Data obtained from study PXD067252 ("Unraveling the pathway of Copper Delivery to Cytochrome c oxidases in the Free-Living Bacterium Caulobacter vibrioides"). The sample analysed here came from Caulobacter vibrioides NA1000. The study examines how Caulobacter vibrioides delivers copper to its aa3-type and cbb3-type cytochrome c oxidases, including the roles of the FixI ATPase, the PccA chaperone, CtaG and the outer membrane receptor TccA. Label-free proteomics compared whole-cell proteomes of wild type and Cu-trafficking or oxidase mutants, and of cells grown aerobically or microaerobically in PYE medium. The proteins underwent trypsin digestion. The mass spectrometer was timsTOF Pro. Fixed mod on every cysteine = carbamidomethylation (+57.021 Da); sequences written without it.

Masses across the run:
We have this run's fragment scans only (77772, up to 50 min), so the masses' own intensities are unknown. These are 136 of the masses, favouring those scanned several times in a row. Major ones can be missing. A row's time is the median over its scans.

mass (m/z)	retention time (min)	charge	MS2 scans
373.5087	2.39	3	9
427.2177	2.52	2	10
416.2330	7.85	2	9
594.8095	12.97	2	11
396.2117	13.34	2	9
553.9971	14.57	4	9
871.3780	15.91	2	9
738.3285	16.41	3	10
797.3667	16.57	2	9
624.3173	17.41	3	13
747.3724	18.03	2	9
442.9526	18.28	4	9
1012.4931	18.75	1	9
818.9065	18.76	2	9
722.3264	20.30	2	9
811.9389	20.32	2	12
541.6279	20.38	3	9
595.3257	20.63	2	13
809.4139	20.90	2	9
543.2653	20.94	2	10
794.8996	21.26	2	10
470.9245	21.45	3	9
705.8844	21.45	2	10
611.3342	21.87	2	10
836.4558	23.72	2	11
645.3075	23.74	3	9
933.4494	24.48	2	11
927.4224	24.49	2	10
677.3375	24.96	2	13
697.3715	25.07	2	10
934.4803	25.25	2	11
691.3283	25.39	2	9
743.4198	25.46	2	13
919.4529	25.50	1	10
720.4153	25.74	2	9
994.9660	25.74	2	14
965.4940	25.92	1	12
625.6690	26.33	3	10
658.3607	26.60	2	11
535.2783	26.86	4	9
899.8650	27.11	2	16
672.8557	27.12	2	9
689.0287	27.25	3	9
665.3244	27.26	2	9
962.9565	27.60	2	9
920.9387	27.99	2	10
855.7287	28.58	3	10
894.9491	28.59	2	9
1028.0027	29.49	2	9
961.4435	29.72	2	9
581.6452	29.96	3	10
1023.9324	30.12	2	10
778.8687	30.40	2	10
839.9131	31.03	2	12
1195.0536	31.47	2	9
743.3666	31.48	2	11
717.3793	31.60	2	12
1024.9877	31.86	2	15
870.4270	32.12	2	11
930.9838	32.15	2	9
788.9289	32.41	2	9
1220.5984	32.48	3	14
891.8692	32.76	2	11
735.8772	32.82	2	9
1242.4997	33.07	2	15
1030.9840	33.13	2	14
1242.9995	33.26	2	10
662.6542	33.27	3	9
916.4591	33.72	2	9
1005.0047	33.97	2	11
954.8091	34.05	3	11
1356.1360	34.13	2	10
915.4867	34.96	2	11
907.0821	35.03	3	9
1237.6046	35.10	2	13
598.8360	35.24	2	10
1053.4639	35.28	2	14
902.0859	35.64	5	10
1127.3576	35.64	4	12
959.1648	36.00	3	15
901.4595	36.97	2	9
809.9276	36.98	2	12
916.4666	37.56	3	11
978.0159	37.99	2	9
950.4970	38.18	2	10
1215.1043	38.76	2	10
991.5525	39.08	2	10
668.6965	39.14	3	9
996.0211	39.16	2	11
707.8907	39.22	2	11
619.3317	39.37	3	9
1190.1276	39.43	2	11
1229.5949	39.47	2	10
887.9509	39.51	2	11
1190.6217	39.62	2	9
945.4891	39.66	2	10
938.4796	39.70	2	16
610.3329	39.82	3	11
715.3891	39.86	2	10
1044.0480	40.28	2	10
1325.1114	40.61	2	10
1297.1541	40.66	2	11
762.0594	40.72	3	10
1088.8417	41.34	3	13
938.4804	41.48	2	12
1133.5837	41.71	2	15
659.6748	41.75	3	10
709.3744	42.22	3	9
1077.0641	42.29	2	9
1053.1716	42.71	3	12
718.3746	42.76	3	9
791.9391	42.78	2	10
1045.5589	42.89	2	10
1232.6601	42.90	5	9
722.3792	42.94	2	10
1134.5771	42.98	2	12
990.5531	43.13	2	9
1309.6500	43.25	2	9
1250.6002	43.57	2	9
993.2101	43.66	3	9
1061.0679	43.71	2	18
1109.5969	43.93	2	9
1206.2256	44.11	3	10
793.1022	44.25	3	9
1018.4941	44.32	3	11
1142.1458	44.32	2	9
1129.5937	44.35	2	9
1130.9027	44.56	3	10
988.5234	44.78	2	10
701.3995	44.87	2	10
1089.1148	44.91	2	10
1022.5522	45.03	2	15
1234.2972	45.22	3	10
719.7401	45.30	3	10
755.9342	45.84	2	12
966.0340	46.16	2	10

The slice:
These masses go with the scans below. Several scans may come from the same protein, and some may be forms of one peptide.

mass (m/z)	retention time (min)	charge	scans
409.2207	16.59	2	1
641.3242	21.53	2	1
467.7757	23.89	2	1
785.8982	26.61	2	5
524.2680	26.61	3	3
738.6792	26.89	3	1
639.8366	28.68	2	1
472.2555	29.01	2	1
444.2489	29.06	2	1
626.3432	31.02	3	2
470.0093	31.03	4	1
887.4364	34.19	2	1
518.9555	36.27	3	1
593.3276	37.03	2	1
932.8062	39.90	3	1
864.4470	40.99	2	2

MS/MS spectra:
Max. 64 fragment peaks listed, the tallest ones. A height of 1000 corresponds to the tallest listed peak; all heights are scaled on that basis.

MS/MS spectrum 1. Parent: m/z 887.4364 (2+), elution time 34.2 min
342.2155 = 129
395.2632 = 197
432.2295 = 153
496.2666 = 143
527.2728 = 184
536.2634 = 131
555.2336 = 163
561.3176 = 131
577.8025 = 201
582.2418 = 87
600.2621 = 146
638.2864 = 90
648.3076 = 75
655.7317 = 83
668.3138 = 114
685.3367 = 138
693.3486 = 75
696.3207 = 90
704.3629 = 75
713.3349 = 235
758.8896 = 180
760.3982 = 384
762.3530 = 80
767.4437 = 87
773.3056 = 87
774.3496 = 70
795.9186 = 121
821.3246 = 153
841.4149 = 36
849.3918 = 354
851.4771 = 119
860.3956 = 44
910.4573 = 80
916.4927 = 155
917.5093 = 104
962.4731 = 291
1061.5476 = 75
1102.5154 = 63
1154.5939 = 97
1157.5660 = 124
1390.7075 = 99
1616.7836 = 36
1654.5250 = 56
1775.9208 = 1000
Possible sequences:
  AWNGGNLVISYEHSAR [fairly high]
From: TonB-dependent outer membrane receptor (CCNA_02792, A0A0H3CBJ1)
Marked peaks: 582.2418 = b6-H2O; 600.2621 = b6; 693.3486 = y13-NH3++; 696.3207 = b7-NH3; 713.3349 = b7; 758.8896 = y14++; 762.3530 = y6; 849.3918 = y7; 962.4731 = y8; 1061.5476 = y9; 1157.5660 = b11-H2O

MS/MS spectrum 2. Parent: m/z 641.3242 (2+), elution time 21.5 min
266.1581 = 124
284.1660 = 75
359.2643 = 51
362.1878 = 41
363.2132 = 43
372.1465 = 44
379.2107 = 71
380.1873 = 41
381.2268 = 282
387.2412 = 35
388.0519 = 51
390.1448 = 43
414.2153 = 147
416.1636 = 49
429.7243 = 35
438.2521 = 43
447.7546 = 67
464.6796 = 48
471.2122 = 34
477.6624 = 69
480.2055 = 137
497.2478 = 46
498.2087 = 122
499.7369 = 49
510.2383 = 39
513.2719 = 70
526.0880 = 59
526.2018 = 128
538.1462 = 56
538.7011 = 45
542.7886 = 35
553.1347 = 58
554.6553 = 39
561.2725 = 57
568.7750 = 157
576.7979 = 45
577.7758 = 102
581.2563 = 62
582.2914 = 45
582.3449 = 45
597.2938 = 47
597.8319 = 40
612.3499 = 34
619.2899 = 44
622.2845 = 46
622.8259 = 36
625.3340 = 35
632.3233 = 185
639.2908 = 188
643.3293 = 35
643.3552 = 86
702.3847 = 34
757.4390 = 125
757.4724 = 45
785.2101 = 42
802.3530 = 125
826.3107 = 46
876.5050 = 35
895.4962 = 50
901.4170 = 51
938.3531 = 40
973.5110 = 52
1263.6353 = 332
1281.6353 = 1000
Possible sequences:
  EMQHLYVPHK [low]
  EMQHIYVPHK [low]
Leucine and isoleucine cannot be told apart here.
From: Circularly permuted ATP-grasp type 2 protein (CCNA_01674, A0A0H3C758)
Marked peaks for the first candidate: 266.1581 = y2-H2O; 284.1660 = y2; 363.2132 = y3-H2O; 381.2268 = y3; 497.2478 = YVPH internal; 498.2087 = a4; 499.7369 = b8++; 526.2018 = b4; 576.7979 = y9++; 632.3233 = precursor-H2O++; 639.2908 = b5; 643.3552 = y5; 802.3530 = b6; 901.4170 = b7; 1281.6353 = precursor

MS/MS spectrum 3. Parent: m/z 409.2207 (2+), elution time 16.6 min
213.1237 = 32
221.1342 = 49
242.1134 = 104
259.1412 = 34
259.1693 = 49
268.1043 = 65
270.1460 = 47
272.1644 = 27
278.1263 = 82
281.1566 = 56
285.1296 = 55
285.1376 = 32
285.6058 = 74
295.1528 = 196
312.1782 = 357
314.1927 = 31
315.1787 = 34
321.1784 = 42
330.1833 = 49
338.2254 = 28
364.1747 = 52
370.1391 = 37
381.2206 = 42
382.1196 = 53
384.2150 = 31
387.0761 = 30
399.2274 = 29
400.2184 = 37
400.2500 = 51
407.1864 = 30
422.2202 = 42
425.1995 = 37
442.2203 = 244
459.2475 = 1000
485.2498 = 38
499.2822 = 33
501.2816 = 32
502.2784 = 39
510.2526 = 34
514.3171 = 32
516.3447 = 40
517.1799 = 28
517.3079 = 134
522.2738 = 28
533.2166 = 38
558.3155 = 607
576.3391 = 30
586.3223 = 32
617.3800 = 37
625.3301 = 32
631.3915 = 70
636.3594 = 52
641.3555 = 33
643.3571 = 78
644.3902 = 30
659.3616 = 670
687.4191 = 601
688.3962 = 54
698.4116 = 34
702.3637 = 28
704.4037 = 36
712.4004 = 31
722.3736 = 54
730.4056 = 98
Possible sequences: not identified

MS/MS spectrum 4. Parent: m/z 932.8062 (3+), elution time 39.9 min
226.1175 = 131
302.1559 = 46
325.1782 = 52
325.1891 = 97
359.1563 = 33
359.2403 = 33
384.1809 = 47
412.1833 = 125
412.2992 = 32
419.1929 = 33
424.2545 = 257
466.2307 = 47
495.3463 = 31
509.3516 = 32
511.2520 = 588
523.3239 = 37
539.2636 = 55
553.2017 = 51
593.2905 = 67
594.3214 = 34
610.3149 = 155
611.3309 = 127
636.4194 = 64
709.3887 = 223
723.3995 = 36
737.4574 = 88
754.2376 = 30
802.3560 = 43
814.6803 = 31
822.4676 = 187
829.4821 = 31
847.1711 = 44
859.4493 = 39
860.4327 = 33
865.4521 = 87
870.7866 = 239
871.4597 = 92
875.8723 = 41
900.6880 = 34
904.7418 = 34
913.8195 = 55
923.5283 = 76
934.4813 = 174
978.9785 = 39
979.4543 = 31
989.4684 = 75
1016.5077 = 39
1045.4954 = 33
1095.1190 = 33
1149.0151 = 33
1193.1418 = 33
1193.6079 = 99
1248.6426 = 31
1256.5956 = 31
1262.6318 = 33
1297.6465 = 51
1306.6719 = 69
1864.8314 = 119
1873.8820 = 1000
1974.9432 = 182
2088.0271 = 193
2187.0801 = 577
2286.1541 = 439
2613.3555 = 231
Possible sequences:
  ADPQVVVLTPGVYNSAYYEHAYLAR [fairly high]
From: Circularly permuted ATP-grasp type 2 protein (CCNA_01674, A0A0H3C758)
Marked peaks: 226.1175 = PQ internal; 325.1891 = PQV internal; 359.2403 = y3; 412.1833 = b4; 424.2545 = PQVV internal; 511.2520 = b5; 523.3239 = PQVVV internal; 593.2905 = y9++; 610.3149 = b6; 709.3887 = b7; 802.3560 = y13-NH3++; 822.4676 = b8; 859.4493 = y7; 870.7866 = y23+++; 923.5283 = b9; 978.9785 = y17-H2O++; 979.4543 = y17-NH3++; 1248.6426 = y22-NH3++; 1256.5956 = y10; 1873.8820 = y16; 1974.9432 = y17; 2088.0271 = y18; 2187.0801 = y19; 2286.1541 = y20

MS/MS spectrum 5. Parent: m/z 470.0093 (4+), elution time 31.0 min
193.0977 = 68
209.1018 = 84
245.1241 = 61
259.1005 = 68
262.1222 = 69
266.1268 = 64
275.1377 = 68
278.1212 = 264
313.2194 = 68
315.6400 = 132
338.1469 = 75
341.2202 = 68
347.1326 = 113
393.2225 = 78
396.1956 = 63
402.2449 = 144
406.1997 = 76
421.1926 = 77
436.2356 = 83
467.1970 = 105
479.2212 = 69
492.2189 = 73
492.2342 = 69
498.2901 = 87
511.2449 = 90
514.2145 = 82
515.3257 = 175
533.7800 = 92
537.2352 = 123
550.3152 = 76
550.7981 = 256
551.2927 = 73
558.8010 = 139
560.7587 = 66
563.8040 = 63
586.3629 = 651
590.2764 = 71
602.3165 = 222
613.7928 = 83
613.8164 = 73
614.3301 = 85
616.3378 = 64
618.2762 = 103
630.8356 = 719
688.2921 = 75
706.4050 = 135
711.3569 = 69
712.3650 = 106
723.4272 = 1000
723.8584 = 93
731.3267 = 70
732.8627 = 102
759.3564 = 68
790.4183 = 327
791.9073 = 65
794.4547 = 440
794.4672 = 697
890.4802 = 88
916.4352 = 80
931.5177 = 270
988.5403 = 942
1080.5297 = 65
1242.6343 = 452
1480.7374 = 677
Possible sequences:
  IAIVGYGSQGHAHALNLR [high]
From: Ketol-acid reductoisomerase (NADP(+)) (ilvC, B8GXW2)
Marked peaks: 209.1018 = HA internal; 341.2202 = LNL internal; 393.2225 = AHAL internal; 402.2449 = y3; 515.3257 = y4; 533.7800 = b11-NH3++; 558.8010 = y10++; 586.3629 = y5; 602.3165 = y11++; 630.8356 = y12++; 706.4050 = y6-NH3; 712.3650 = y13++; 723.4272 = y6; 790.4183 = y15++; 794.4672 = y7; 931.5177 = y8; 988.5403 = y9; 1242.6343 = y12-H2O; 1480.7374 = y14

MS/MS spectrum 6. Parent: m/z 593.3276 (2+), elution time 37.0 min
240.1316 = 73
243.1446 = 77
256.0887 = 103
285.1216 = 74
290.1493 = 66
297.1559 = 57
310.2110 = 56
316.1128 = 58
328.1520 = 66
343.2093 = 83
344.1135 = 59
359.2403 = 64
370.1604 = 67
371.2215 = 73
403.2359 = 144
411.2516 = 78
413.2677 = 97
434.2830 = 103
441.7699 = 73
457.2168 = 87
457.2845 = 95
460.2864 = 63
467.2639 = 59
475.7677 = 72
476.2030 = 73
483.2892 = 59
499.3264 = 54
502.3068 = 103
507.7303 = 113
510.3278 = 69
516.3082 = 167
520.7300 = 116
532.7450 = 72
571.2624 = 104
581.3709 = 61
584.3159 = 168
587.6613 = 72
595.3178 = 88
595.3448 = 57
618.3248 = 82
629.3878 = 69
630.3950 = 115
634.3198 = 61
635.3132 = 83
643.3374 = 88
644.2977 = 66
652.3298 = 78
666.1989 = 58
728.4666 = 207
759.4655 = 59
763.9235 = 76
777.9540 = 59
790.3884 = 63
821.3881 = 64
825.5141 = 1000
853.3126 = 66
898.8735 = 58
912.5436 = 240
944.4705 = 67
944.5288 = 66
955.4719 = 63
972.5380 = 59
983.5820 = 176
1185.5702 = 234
Possible sequences:
  DSASPVIILDR [high]
From: TonB-dependent outer membrane receptor (CCNA_02792, A0A0H3CBJ1)
Marked peaks: 256.0887 = b3-H2O; 290.1493 = y2; 310.2110 = PVI internal; 403.2359 = y3; 413.2677 = y7++; 483.2892 = y9-H2O++; 516.3082 = y4; 584.3159 = precursor-H2O++; 629.3878 = y5; 652.3298 = b7-H2O; 728.4666 = y6; 825.5141 = y7; 912.5436 = y8; 983.5820 = y9

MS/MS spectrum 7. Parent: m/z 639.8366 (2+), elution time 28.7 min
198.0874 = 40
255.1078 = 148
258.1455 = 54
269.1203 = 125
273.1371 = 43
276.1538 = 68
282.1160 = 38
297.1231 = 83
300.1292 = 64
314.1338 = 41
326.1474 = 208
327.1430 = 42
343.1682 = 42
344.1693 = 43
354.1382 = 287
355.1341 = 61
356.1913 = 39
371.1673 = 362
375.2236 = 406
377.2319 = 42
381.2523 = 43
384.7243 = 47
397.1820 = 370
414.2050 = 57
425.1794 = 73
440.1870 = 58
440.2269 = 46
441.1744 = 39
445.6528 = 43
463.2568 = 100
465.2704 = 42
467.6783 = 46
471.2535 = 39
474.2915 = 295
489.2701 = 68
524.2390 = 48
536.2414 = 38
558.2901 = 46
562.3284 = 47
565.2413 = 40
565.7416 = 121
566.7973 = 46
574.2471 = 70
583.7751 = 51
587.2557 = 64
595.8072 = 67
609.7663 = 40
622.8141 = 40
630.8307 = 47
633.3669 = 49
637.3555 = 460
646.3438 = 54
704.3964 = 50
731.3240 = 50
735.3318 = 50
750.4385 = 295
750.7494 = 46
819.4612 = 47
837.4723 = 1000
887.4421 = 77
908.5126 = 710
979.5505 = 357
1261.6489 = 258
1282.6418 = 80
Possible sequences:
  AGGNAASLYVVEK [high]
From: Small-conductance mechanosensitive channel (CCNA_03095, A0A0H3CBE1)
Marked peaks: 258.1455 = y2-H2O; 276.1538 = y2; 282.1160 = b4-H2O; 300.1292 = b4; 354.1382 = b5-NH3; 371.1673 = b5; 375.2236 = y3; 425.1794 = b6-NH3; 463.2568 = SLYV internal; 474.2915 = y4; 566.7973 = y11-H2O++; 595.8072 = y12-NH3++; 630.8307 = precursor-H2O++; 637.3555 = y5; 750.4385 = y6; 819.4612 = y7-H2O; 837.4723 = y7; 908.5126 = y8; 979.5505 = y9

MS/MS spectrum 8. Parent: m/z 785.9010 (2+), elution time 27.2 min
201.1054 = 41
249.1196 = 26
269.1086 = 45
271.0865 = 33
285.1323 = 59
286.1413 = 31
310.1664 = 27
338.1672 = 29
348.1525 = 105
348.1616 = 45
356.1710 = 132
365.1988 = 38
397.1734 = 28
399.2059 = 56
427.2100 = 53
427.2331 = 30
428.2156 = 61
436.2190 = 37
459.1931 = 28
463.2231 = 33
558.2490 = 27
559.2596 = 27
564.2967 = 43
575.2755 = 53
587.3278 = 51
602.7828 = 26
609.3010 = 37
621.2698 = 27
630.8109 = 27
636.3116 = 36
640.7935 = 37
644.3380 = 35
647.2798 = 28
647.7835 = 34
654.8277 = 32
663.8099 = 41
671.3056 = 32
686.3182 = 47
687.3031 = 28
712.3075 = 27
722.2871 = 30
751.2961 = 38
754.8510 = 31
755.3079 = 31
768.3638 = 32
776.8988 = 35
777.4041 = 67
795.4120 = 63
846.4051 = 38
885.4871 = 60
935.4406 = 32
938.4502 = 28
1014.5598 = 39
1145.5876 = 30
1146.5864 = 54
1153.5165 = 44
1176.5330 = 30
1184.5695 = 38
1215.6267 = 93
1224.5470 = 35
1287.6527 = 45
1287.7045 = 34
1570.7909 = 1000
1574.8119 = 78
Possible sequences:
  FHAAMQGQLAQVGGR [fairly high]
From: D,D-heptose 1,7-bisphosphate phosphatase (CCNA_03731, A0A0H3CCB7)
Marked peaks: 285.1323 = b2; 338.1672 = b3-H2O; 356.1710 = b3; 427.2100 = b4; 558.2490 = b5; 587.3278 = y6; 686.3182 = b6; 776.8988 = precursor-H2O++; 885.4871 = y9; 1215.6267 = y12; 1570.7909 = precursor

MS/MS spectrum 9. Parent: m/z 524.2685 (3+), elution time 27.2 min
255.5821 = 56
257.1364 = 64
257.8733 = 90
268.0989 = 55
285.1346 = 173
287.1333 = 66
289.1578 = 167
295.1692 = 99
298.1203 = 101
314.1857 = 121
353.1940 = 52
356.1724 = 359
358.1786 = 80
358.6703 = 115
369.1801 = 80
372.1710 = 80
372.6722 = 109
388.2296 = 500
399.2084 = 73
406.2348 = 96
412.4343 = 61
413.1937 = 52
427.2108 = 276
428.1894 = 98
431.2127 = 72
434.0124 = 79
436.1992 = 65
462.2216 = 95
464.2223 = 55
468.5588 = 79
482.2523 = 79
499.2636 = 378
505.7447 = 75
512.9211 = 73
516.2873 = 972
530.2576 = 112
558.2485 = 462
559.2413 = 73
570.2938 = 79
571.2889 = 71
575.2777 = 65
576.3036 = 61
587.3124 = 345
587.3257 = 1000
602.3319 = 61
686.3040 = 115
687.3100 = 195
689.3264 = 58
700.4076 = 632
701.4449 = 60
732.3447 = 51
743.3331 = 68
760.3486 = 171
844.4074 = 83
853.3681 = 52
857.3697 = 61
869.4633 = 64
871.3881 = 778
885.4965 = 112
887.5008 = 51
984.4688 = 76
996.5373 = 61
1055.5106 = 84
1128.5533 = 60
The same neutral mass as scan 8, at another charge and at about the same time. Shared peaks include that scan's b2, b3, b4, b5, b6, y6 and y9.
Possible sequences:
  FHAAMQGQLAQVGGR [high]
From: D,D-heptose 1,7-bisphosphate phosphatase (CCNA_03731, A0A0H3CCB7)
Marked peaks: 257.1364 = a2; 285.1346 = b2; 289.1578 = y3; 356.1724 = b3; 372.1710 = b7++; 388.2296 = y4; 427.2108 = b4; 436.1992 = b8++; 499.2636 = y5-NH3; 516.2873 = y5; 530.2576 = a5; 558.2485 = b5; 570.2938 = y6-NH3; 587.3257 = y6; 686.3040 = b6; 700.4076 = y7; 743.3331 = b7; 853.3681 = b8-H2O; 871.3881 = b8; 885.4965 = y9; 984.4688 = b9; 996.5373 = y10-NH3; 1055.5106 = b10

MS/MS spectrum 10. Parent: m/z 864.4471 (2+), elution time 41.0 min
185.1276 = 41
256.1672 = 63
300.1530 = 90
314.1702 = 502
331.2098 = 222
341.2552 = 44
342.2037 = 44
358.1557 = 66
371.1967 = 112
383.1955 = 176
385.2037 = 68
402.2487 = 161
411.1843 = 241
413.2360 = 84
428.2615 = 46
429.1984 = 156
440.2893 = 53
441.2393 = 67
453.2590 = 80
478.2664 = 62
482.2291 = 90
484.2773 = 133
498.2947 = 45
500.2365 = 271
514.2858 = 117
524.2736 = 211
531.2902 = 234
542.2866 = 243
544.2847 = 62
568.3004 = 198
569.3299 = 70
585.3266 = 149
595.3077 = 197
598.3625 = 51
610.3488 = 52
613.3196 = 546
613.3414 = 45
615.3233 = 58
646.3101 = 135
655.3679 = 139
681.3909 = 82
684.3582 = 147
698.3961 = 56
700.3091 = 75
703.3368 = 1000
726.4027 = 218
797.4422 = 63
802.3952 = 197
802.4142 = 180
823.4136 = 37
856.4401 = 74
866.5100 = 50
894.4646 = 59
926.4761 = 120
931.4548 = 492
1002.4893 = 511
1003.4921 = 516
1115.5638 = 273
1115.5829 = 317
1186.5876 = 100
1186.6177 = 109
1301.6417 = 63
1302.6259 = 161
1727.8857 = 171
Possible sequences:
  LAELDALAEVGDEAGVR [high]
From: UDP-N-acetylglucosamine 4,6-dehydratase/UDP-D-quinovosamine 4-dehydrogenase (CCNA_03316, A0A0H3CEK5)
Marked peaks: 185.1276 = b2; 256.1672 = ALA internal; 314.1702 = b3; 331.2098 = y3; 371.1967 = DALA internal; 402.2487 = y4; 429.1984 = AELD internal; 514.2858 = a5; 524.2736 = b5-H2O; 531.2902 = y5; 542.2866 = b5; 585.3266 = a6; 595.3077 = b6-H2O; 613.3196 = b6; 646.3101 = y6; 703.3368 = y7; 726.4027 = b7; 797.4422 = b8; 802.4142 = y8; 926.4761 = b9; 931.4548 = y9; 1002.4893 = y10; 1003.4921 = y10 M+1; 1115.5638 = y11; 1186.6177 = y12; 1301.6417 = y13; 1727.8857 = precursor

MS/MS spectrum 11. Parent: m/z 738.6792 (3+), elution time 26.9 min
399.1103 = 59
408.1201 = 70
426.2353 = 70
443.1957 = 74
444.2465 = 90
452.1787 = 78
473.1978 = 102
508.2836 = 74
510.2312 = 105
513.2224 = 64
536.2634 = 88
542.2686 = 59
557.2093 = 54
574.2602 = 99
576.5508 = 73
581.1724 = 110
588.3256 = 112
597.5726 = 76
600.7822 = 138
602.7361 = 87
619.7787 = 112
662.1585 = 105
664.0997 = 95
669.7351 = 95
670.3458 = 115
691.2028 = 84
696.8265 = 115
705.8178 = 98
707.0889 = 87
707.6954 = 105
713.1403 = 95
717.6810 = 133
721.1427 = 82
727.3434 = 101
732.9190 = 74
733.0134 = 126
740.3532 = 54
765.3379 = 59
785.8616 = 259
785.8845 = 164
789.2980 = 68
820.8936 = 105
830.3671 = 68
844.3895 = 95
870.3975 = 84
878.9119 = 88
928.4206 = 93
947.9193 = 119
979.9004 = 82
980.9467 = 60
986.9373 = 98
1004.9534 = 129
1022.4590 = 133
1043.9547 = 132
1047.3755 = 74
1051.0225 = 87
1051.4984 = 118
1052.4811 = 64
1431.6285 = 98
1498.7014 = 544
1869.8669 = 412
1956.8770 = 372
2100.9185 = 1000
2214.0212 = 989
Possible sequences:
  IGSSNDAAADLEREDPEEAPK [low]
  LGSSNDAAADLEREDPEEAPK [very low]
Leucine and isoleucine cannot be told apart here.
From: Small-conductance mechanosensitive channel (CCNA_03095, A0A0H3CBE1)
Marked peaks for the first candidate: 426.2353 = y4-H2O; 444.2465 = y4; 670.3458 = y6; 705.8178 = y12-NH3++; 820.8936 = y15++; 1022.4590 = y19++; 1498.7014 = y13; 1869.8669 = y17; 1956.8770 = y18; 2100.9185 = y20; 2214.0212 = precursor

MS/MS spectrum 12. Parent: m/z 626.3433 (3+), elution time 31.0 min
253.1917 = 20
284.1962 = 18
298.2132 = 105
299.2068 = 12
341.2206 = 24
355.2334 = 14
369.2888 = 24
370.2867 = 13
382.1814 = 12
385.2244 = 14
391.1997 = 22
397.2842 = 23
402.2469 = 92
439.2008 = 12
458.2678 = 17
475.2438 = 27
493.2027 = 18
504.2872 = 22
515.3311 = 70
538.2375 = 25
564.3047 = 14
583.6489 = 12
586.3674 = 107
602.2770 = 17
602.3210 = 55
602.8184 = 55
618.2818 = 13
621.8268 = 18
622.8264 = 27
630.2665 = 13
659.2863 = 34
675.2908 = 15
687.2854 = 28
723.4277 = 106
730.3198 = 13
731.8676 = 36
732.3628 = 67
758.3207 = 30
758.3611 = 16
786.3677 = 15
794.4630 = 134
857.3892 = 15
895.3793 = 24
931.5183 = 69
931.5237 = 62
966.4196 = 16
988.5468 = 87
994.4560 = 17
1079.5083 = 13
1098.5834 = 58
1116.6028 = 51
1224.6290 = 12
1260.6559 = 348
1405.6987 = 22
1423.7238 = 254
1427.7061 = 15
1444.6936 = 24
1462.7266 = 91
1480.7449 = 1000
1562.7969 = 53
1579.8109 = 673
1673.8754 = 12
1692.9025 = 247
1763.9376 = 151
Same neutral mass as scan 5, in a different charge state and at about the same time. Shared peaks include that scan's y4, y5, y6, y7, y8, y9, y11++ and y14.
Possible sequences:
  IAIVGYGSQGHAHALNLR [high]
From: Ketol-acid reductoisomerase (NADP(+)) (ilvC, B8GXW2)
Marked peaks: 284.1962 = AIV internal; 298.2132 = b3; 341.2206 = LNL internal; 369.2888 = a4; 385.2244 = y3-NH3; 397.2842 = b4; 402.2469 = y3; 515.3311 = y4; 586.3674 = y5; 602.3210 = y11++; 602.8184 = y11++ M+1; 621.8268 = y12-H2O++; 723.4277 = y6; 731.8676 = y14-H2O++; 732.3628 = y14-NH3++; 794.4630 = y7; 931.5237 = y8; 988.5468 = y9; 1116.6028 = y10; 1260.6559 = y12; 1405.6987 = y13-H2O; 1423.7238 = y13; 1462.7266 = y14-H2O; 1480.7449 = y14; 1562.7969 = y15-NH3; 1579.8109 = y15; 1692.9025 = y16; 1763.9376 = y17

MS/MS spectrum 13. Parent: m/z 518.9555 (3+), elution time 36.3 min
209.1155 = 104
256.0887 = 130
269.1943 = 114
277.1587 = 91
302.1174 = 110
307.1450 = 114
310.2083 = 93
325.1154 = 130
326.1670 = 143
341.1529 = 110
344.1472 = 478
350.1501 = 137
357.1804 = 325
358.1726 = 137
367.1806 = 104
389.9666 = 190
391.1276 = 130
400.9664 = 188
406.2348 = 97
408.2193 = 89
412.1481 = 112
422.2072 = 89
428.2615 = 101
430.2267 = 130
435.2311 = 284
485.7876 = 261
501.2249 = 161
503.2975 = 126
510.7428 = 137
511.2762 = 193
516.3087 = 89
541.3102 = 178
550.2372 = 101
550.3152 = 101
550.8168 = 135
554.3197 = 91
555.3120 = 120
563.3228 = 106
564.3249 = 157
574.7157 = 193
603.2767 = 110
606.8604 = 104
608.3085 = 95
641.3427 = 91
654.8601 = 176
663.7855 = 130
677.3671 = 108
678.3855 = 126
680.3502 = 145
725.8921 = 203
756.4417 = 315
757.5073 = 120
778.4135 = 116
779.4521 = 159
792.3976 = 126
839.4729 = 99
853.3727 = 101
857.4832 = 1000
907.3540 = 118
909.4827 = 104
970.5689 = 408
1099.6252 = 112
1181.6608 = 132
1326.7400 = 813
Possible sequences:
  DIDIQITGLRPGEK [fairly high]
From: UDP-N-acetylglucosamine 4,6-dehydratase/UDP-D-quinovosamine 4-dehydrogenase (CCNA_03316, A0A0H3CEK5)
Marked peaks: 344.1472 = b3; 357.1804 = DIQ internal; 428.2615 = TGLR internal; 430.2267 = y4; 485.7876 = y9++; 541.3102 = y10-NH3++; 554.3197 = b10-H2O++; 563.3228 = b10++; 654.8601 = y12-H2O++; 680.3502 = b6-H2O; 756.4417 = y7; 839.4729 = y8-H2O; 857.4832 = y8; 970.5689 = y9; 1326.7400 = y12

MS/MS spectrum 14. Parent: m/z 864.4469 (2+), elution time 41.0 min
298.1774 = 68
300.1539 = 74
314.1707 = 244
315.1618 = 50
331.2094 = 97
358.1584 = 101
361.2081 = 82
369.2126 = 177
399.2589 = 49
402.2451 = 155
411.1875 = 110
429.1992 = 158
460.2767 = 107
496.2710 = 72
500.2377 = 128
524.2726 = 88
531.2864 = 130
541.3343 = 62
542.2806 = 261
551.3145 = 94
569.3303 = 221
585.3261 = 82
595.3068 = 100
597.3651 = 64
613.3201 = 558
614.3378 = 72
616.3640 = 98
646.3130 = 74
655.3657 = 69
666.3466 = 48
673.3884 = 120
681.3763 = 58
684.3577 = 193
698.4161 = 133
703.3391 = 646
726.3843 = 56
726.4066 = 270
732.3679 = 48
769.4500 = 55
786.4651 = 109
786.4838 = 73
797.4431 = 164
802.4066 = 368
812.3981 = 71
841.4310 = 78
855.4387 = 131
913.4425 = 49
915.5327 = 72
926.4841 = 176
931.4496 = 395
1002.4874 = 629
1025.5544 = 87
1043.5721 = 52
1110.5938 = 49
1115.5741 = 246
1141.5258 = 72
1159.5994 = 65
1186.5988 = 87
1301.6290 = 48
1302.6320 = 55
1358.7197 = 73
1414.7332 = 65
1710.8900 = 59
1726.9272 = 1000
The same precursor as scan 10 and at about the same time. The peaks in common include that scan's y6, y7, y8, y9, y10, y11, y12 and y13.
Possible sequences:
  LAELDALAEVGDEAGVR [high]
From: UDP-N-acetylglucosamine 4,6-dehydratase/UDP-D-quinovosamine 4-dehydrogenase (CCNA_03316, A0A0H3CEK5)
Marked peaks: 300.1539 = LDA internal; 314.1707 = b3; 331.2094 = y3; 358.1584 = ELD internal; 402.2451 = y4; 429.1992 = AELD internal; 524.2726 = b5-H2O; 531.2864 = y5; 542.2806 = b5; 585.3261 = a6; 595.3068 = b6-H2O; 613.3201 = b6; 646.3130 = y6; 703.3391 = y7; 726.4066 = b7; 769.4500 = a8; 797.4431 = b8; 802.4066 = y8; 855.4387 = precursor-H2O++; 913.4425 = y9-H2O; 926.4841 = b9; 931.4496 = y9; 1002.4874 = y10; 1025.5544 = b10; 1115.5741 = y11; 1186.5988 = y12; 1301.6290 = y13; 1302.6320 = y13 M+1; 1414.7332 = y14

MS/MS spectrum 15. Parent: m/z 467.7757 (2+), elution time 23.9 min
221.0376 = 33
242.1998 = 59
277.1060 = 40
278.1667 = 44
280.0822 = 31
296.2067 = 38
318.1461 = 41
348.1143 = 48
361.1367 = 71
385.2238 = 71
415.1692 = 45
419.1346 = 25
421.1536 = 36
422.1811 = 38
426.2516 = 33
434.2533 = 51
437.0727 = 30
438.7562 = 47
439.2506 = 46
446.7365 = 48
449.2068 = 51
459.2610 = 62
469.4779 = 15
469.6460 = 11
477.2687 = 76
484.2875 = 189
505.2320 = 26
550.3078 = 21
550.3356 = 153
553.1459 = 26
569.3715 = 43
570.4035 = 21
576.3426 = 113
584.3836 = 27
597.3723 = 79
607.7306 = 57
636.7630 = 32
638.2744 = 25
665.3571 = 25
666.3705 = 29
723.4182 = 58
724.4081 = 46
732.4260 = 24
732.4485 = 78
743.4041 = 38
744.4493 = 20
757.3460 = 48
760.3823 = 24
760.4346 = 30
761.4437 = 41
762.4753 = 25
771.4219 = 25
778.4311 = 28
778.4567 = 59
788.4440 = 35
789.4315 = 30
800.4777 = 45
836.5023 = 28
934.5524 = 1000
Possible sequences:
  RIDVIYR [high]
From: Circularly permuted ATP-grasp type 2 protein (CCNA_01674, A0A0H3C758)
Marked peaks: 242.1998 = a2; 385.2238 = b3; 459.2610 = precursor-NH3++; 484.2875 = b4; 550.3356 = y4; 597.3723 = b5; 665.3571 = y5; 743.4041 = b6-NH3; 760.4346 = b6; 934.5524 = precursor

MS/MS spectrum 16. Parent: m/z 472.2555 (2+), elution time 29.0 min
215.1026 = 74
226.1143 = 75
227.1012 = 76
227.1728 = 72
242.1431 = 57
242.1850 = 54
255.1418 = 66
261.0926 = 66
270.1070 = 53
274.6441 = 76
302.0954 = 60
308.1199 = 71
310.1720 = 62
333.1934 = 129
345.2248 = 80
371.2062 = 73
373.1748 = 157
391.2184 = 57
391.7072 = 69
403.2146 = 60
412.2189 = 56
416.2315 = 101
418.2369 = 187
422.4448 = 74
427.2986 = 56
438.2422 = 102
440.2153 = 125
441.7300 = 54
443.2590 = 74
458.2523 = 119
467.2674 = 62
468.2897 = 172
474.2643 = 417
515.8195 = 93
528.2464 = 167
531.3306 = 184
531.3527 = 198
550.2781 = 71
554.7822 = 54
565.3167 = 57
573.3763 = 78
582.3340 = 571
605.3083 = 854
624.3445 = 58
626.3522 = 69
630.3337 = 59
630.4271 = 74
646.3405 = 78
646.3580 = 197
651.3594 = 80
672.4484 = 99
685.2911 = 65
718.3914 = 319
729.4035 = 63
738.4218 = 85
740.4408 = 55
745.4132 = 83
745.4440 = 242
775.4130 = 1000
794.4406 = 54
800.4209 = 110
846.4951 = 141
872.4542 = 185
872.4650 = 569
Possible sequences:
  APGIMEAVR [high]
From: UDP-N-acetylglucosamine 4,6-dehydratase/UDP-D-quinovosamine 4-dehydrogenase (CCNA_03316, A0A0H3CEK5)
Marked peaks: 345.2248 = y3; 474.2643 = y4; 528.2464 = PGIME internal; 605.3083 = y5; 718.3914 = y6; 775.4130 = y7; 872.4650 = y8

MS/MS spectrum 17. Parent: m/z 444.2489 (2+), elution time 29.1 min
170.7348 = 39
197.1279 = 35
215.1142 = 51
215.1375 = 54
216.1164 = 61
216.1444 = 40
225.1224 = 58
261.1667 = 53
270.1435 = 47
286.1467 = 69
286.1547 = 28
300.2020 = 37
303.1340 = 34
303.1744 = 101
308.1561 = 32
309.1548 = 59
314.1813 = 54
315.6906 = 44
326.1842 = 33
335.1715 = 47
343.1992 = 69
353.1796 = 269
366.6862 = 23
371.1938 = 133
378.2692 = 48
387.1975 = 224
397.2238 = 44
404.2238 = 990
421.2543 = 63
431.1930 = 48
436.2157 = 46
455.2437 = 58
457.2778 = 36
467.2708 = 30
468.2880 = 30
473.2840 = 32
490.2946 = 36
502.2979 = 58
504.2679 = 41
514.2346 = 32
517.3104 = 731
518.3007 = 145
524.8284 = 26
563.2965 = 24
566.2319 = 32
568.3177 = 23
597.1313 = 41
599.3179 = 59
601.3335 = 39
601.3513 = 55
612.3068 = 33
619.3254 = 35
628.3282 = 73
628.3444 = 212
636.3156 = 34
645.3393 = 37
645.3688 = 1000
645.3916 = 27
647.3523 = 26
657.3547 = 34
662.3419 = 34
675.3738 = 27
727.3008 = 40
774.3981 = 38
Possible sequences:
  IEAGLTQR [fairly high]
From: Circularly permuted ATP-grasp type 2 protein (CCNA_01674, A0A0H3C758)
Marked peaks: 215.1375 = a2; 225.1224 = b2-H2O; 286.1547 = y2-NH3; 303.1744 = y2; 314.1813 = y6-H2O++; 343.1992 = a4; 353.1796 = b4-H2O; 371.1938 = b4; 387.1975 = y3-NH3; 404.2238 = y3; 517.3104 = y4; 628.3444 = y6-NH3; 645.3688 = y6; 774.3981 = y7

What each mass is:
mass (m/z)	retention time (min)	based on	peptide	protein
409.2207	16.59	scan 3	unknown	-
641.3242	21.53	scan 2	EMQHLYVPHK (I or L uncertain)	Circularly permuted ATP-grasp type 2 protein (A0A0H3C758)
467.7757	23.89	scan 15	RIDVIYR	Circularly permuted ATP-grasp type 2 protein (A0A0H3C758)
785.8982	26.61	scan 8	FHAAMQGQLAQVGGR	D,D-heptose 1,7-bisphosphate phosphatase (A0A0H3CCB7)
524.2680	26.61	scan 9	FHAAMQGQLAQVGGR	D,D-heptose 1,7-bisphosphate phosphatase (A0A0H3CCB7)
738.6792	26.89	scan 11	IGSSNDAAADLEREDPEEAPK (I or L uncertain)	Small-conductance mechanosensitive channel (A0A0H3CBE1)
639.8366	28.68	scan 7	AGGNAASLYVVEK	Small-conductance mechanosensitive channel (A0A0H3CBE1)
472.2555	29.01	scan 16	APGIMEAVR	UDP-N-acetylglucosamine 4,6-dehydratase/UDP-D-quinovosamine 4-dehydrogenase (A0A0H3CEK5)
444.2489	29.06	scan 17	IEAGLTQR	Circularly permuted ATP-grasp type 2 protein (A0A0H3C758)
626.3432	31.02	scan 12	IAIVGYGSQGHAHALNLR	ilvC
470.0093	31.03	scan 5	IAIVGYGSQGHAHALNLR	ilvC
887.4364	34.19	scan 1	AWNGGNLVISYEHSAR	TonB-dependent outer membrane receptor (A0A0H3CBJ1)
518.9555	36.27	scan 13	DIDIQITGLRPGEK	UDP-N-acetylglucosamine 4,6-dehydratase/UDP-D-quinovosamine 4-dehydrogenase (A0A0H3CEK5)
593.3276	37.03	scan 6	DSASPVIILDR	TonB-dependent outer membrane receptor (A0A0H3CBJ1)
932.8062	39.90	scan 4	ADPQVVVLTPGVYNSAYYEHAYLAR	Circularly permuted ATP-grasp type 2 protein (A0A0H3C758)
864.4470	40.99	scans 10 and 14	LAELDALAEVGDEAGVR	UDP-N-acetylglucosamine 4,6-dehydratase/UDP-D-quinovosamine 4-dehydrogenase (A0A0H3CEK5)

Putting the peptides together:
- Scans 1 and 6: 2 peptides of TonB-dependent outer membrane receptor (CCNA_02792, A0A0H3CBJ1). These scans cover residues 177-187 and 334-349 of its 1028 residues.
- Scans 2, 4, 15 and 17: 4 peptides of Circularly permuted ATP-grasp type 2 protein (CCNA_01674, A0A0H3C758). These scans cover residues 104-111, 148-157, 234-258 and 287-293 of its 506 residues.
- Scans 7 and 11: 2 peptides of Small-conductance mechanosensitive channel (CCNA_03095, A0A0H3CBE1). These scans cover residues 55-67 and 313-333 of its 341 residues.
- Scans 10, 13, 14 and 16: 3 peptides of UDP-N-acetylglucosamine 4,6-dehydratase/UDP-D-quinovosamine 4-dehydrogenase (CCNA_03316, A0A0H3CEK5). These scans cover residues 538-551, 567-575 and 587-603 of its 627 residues.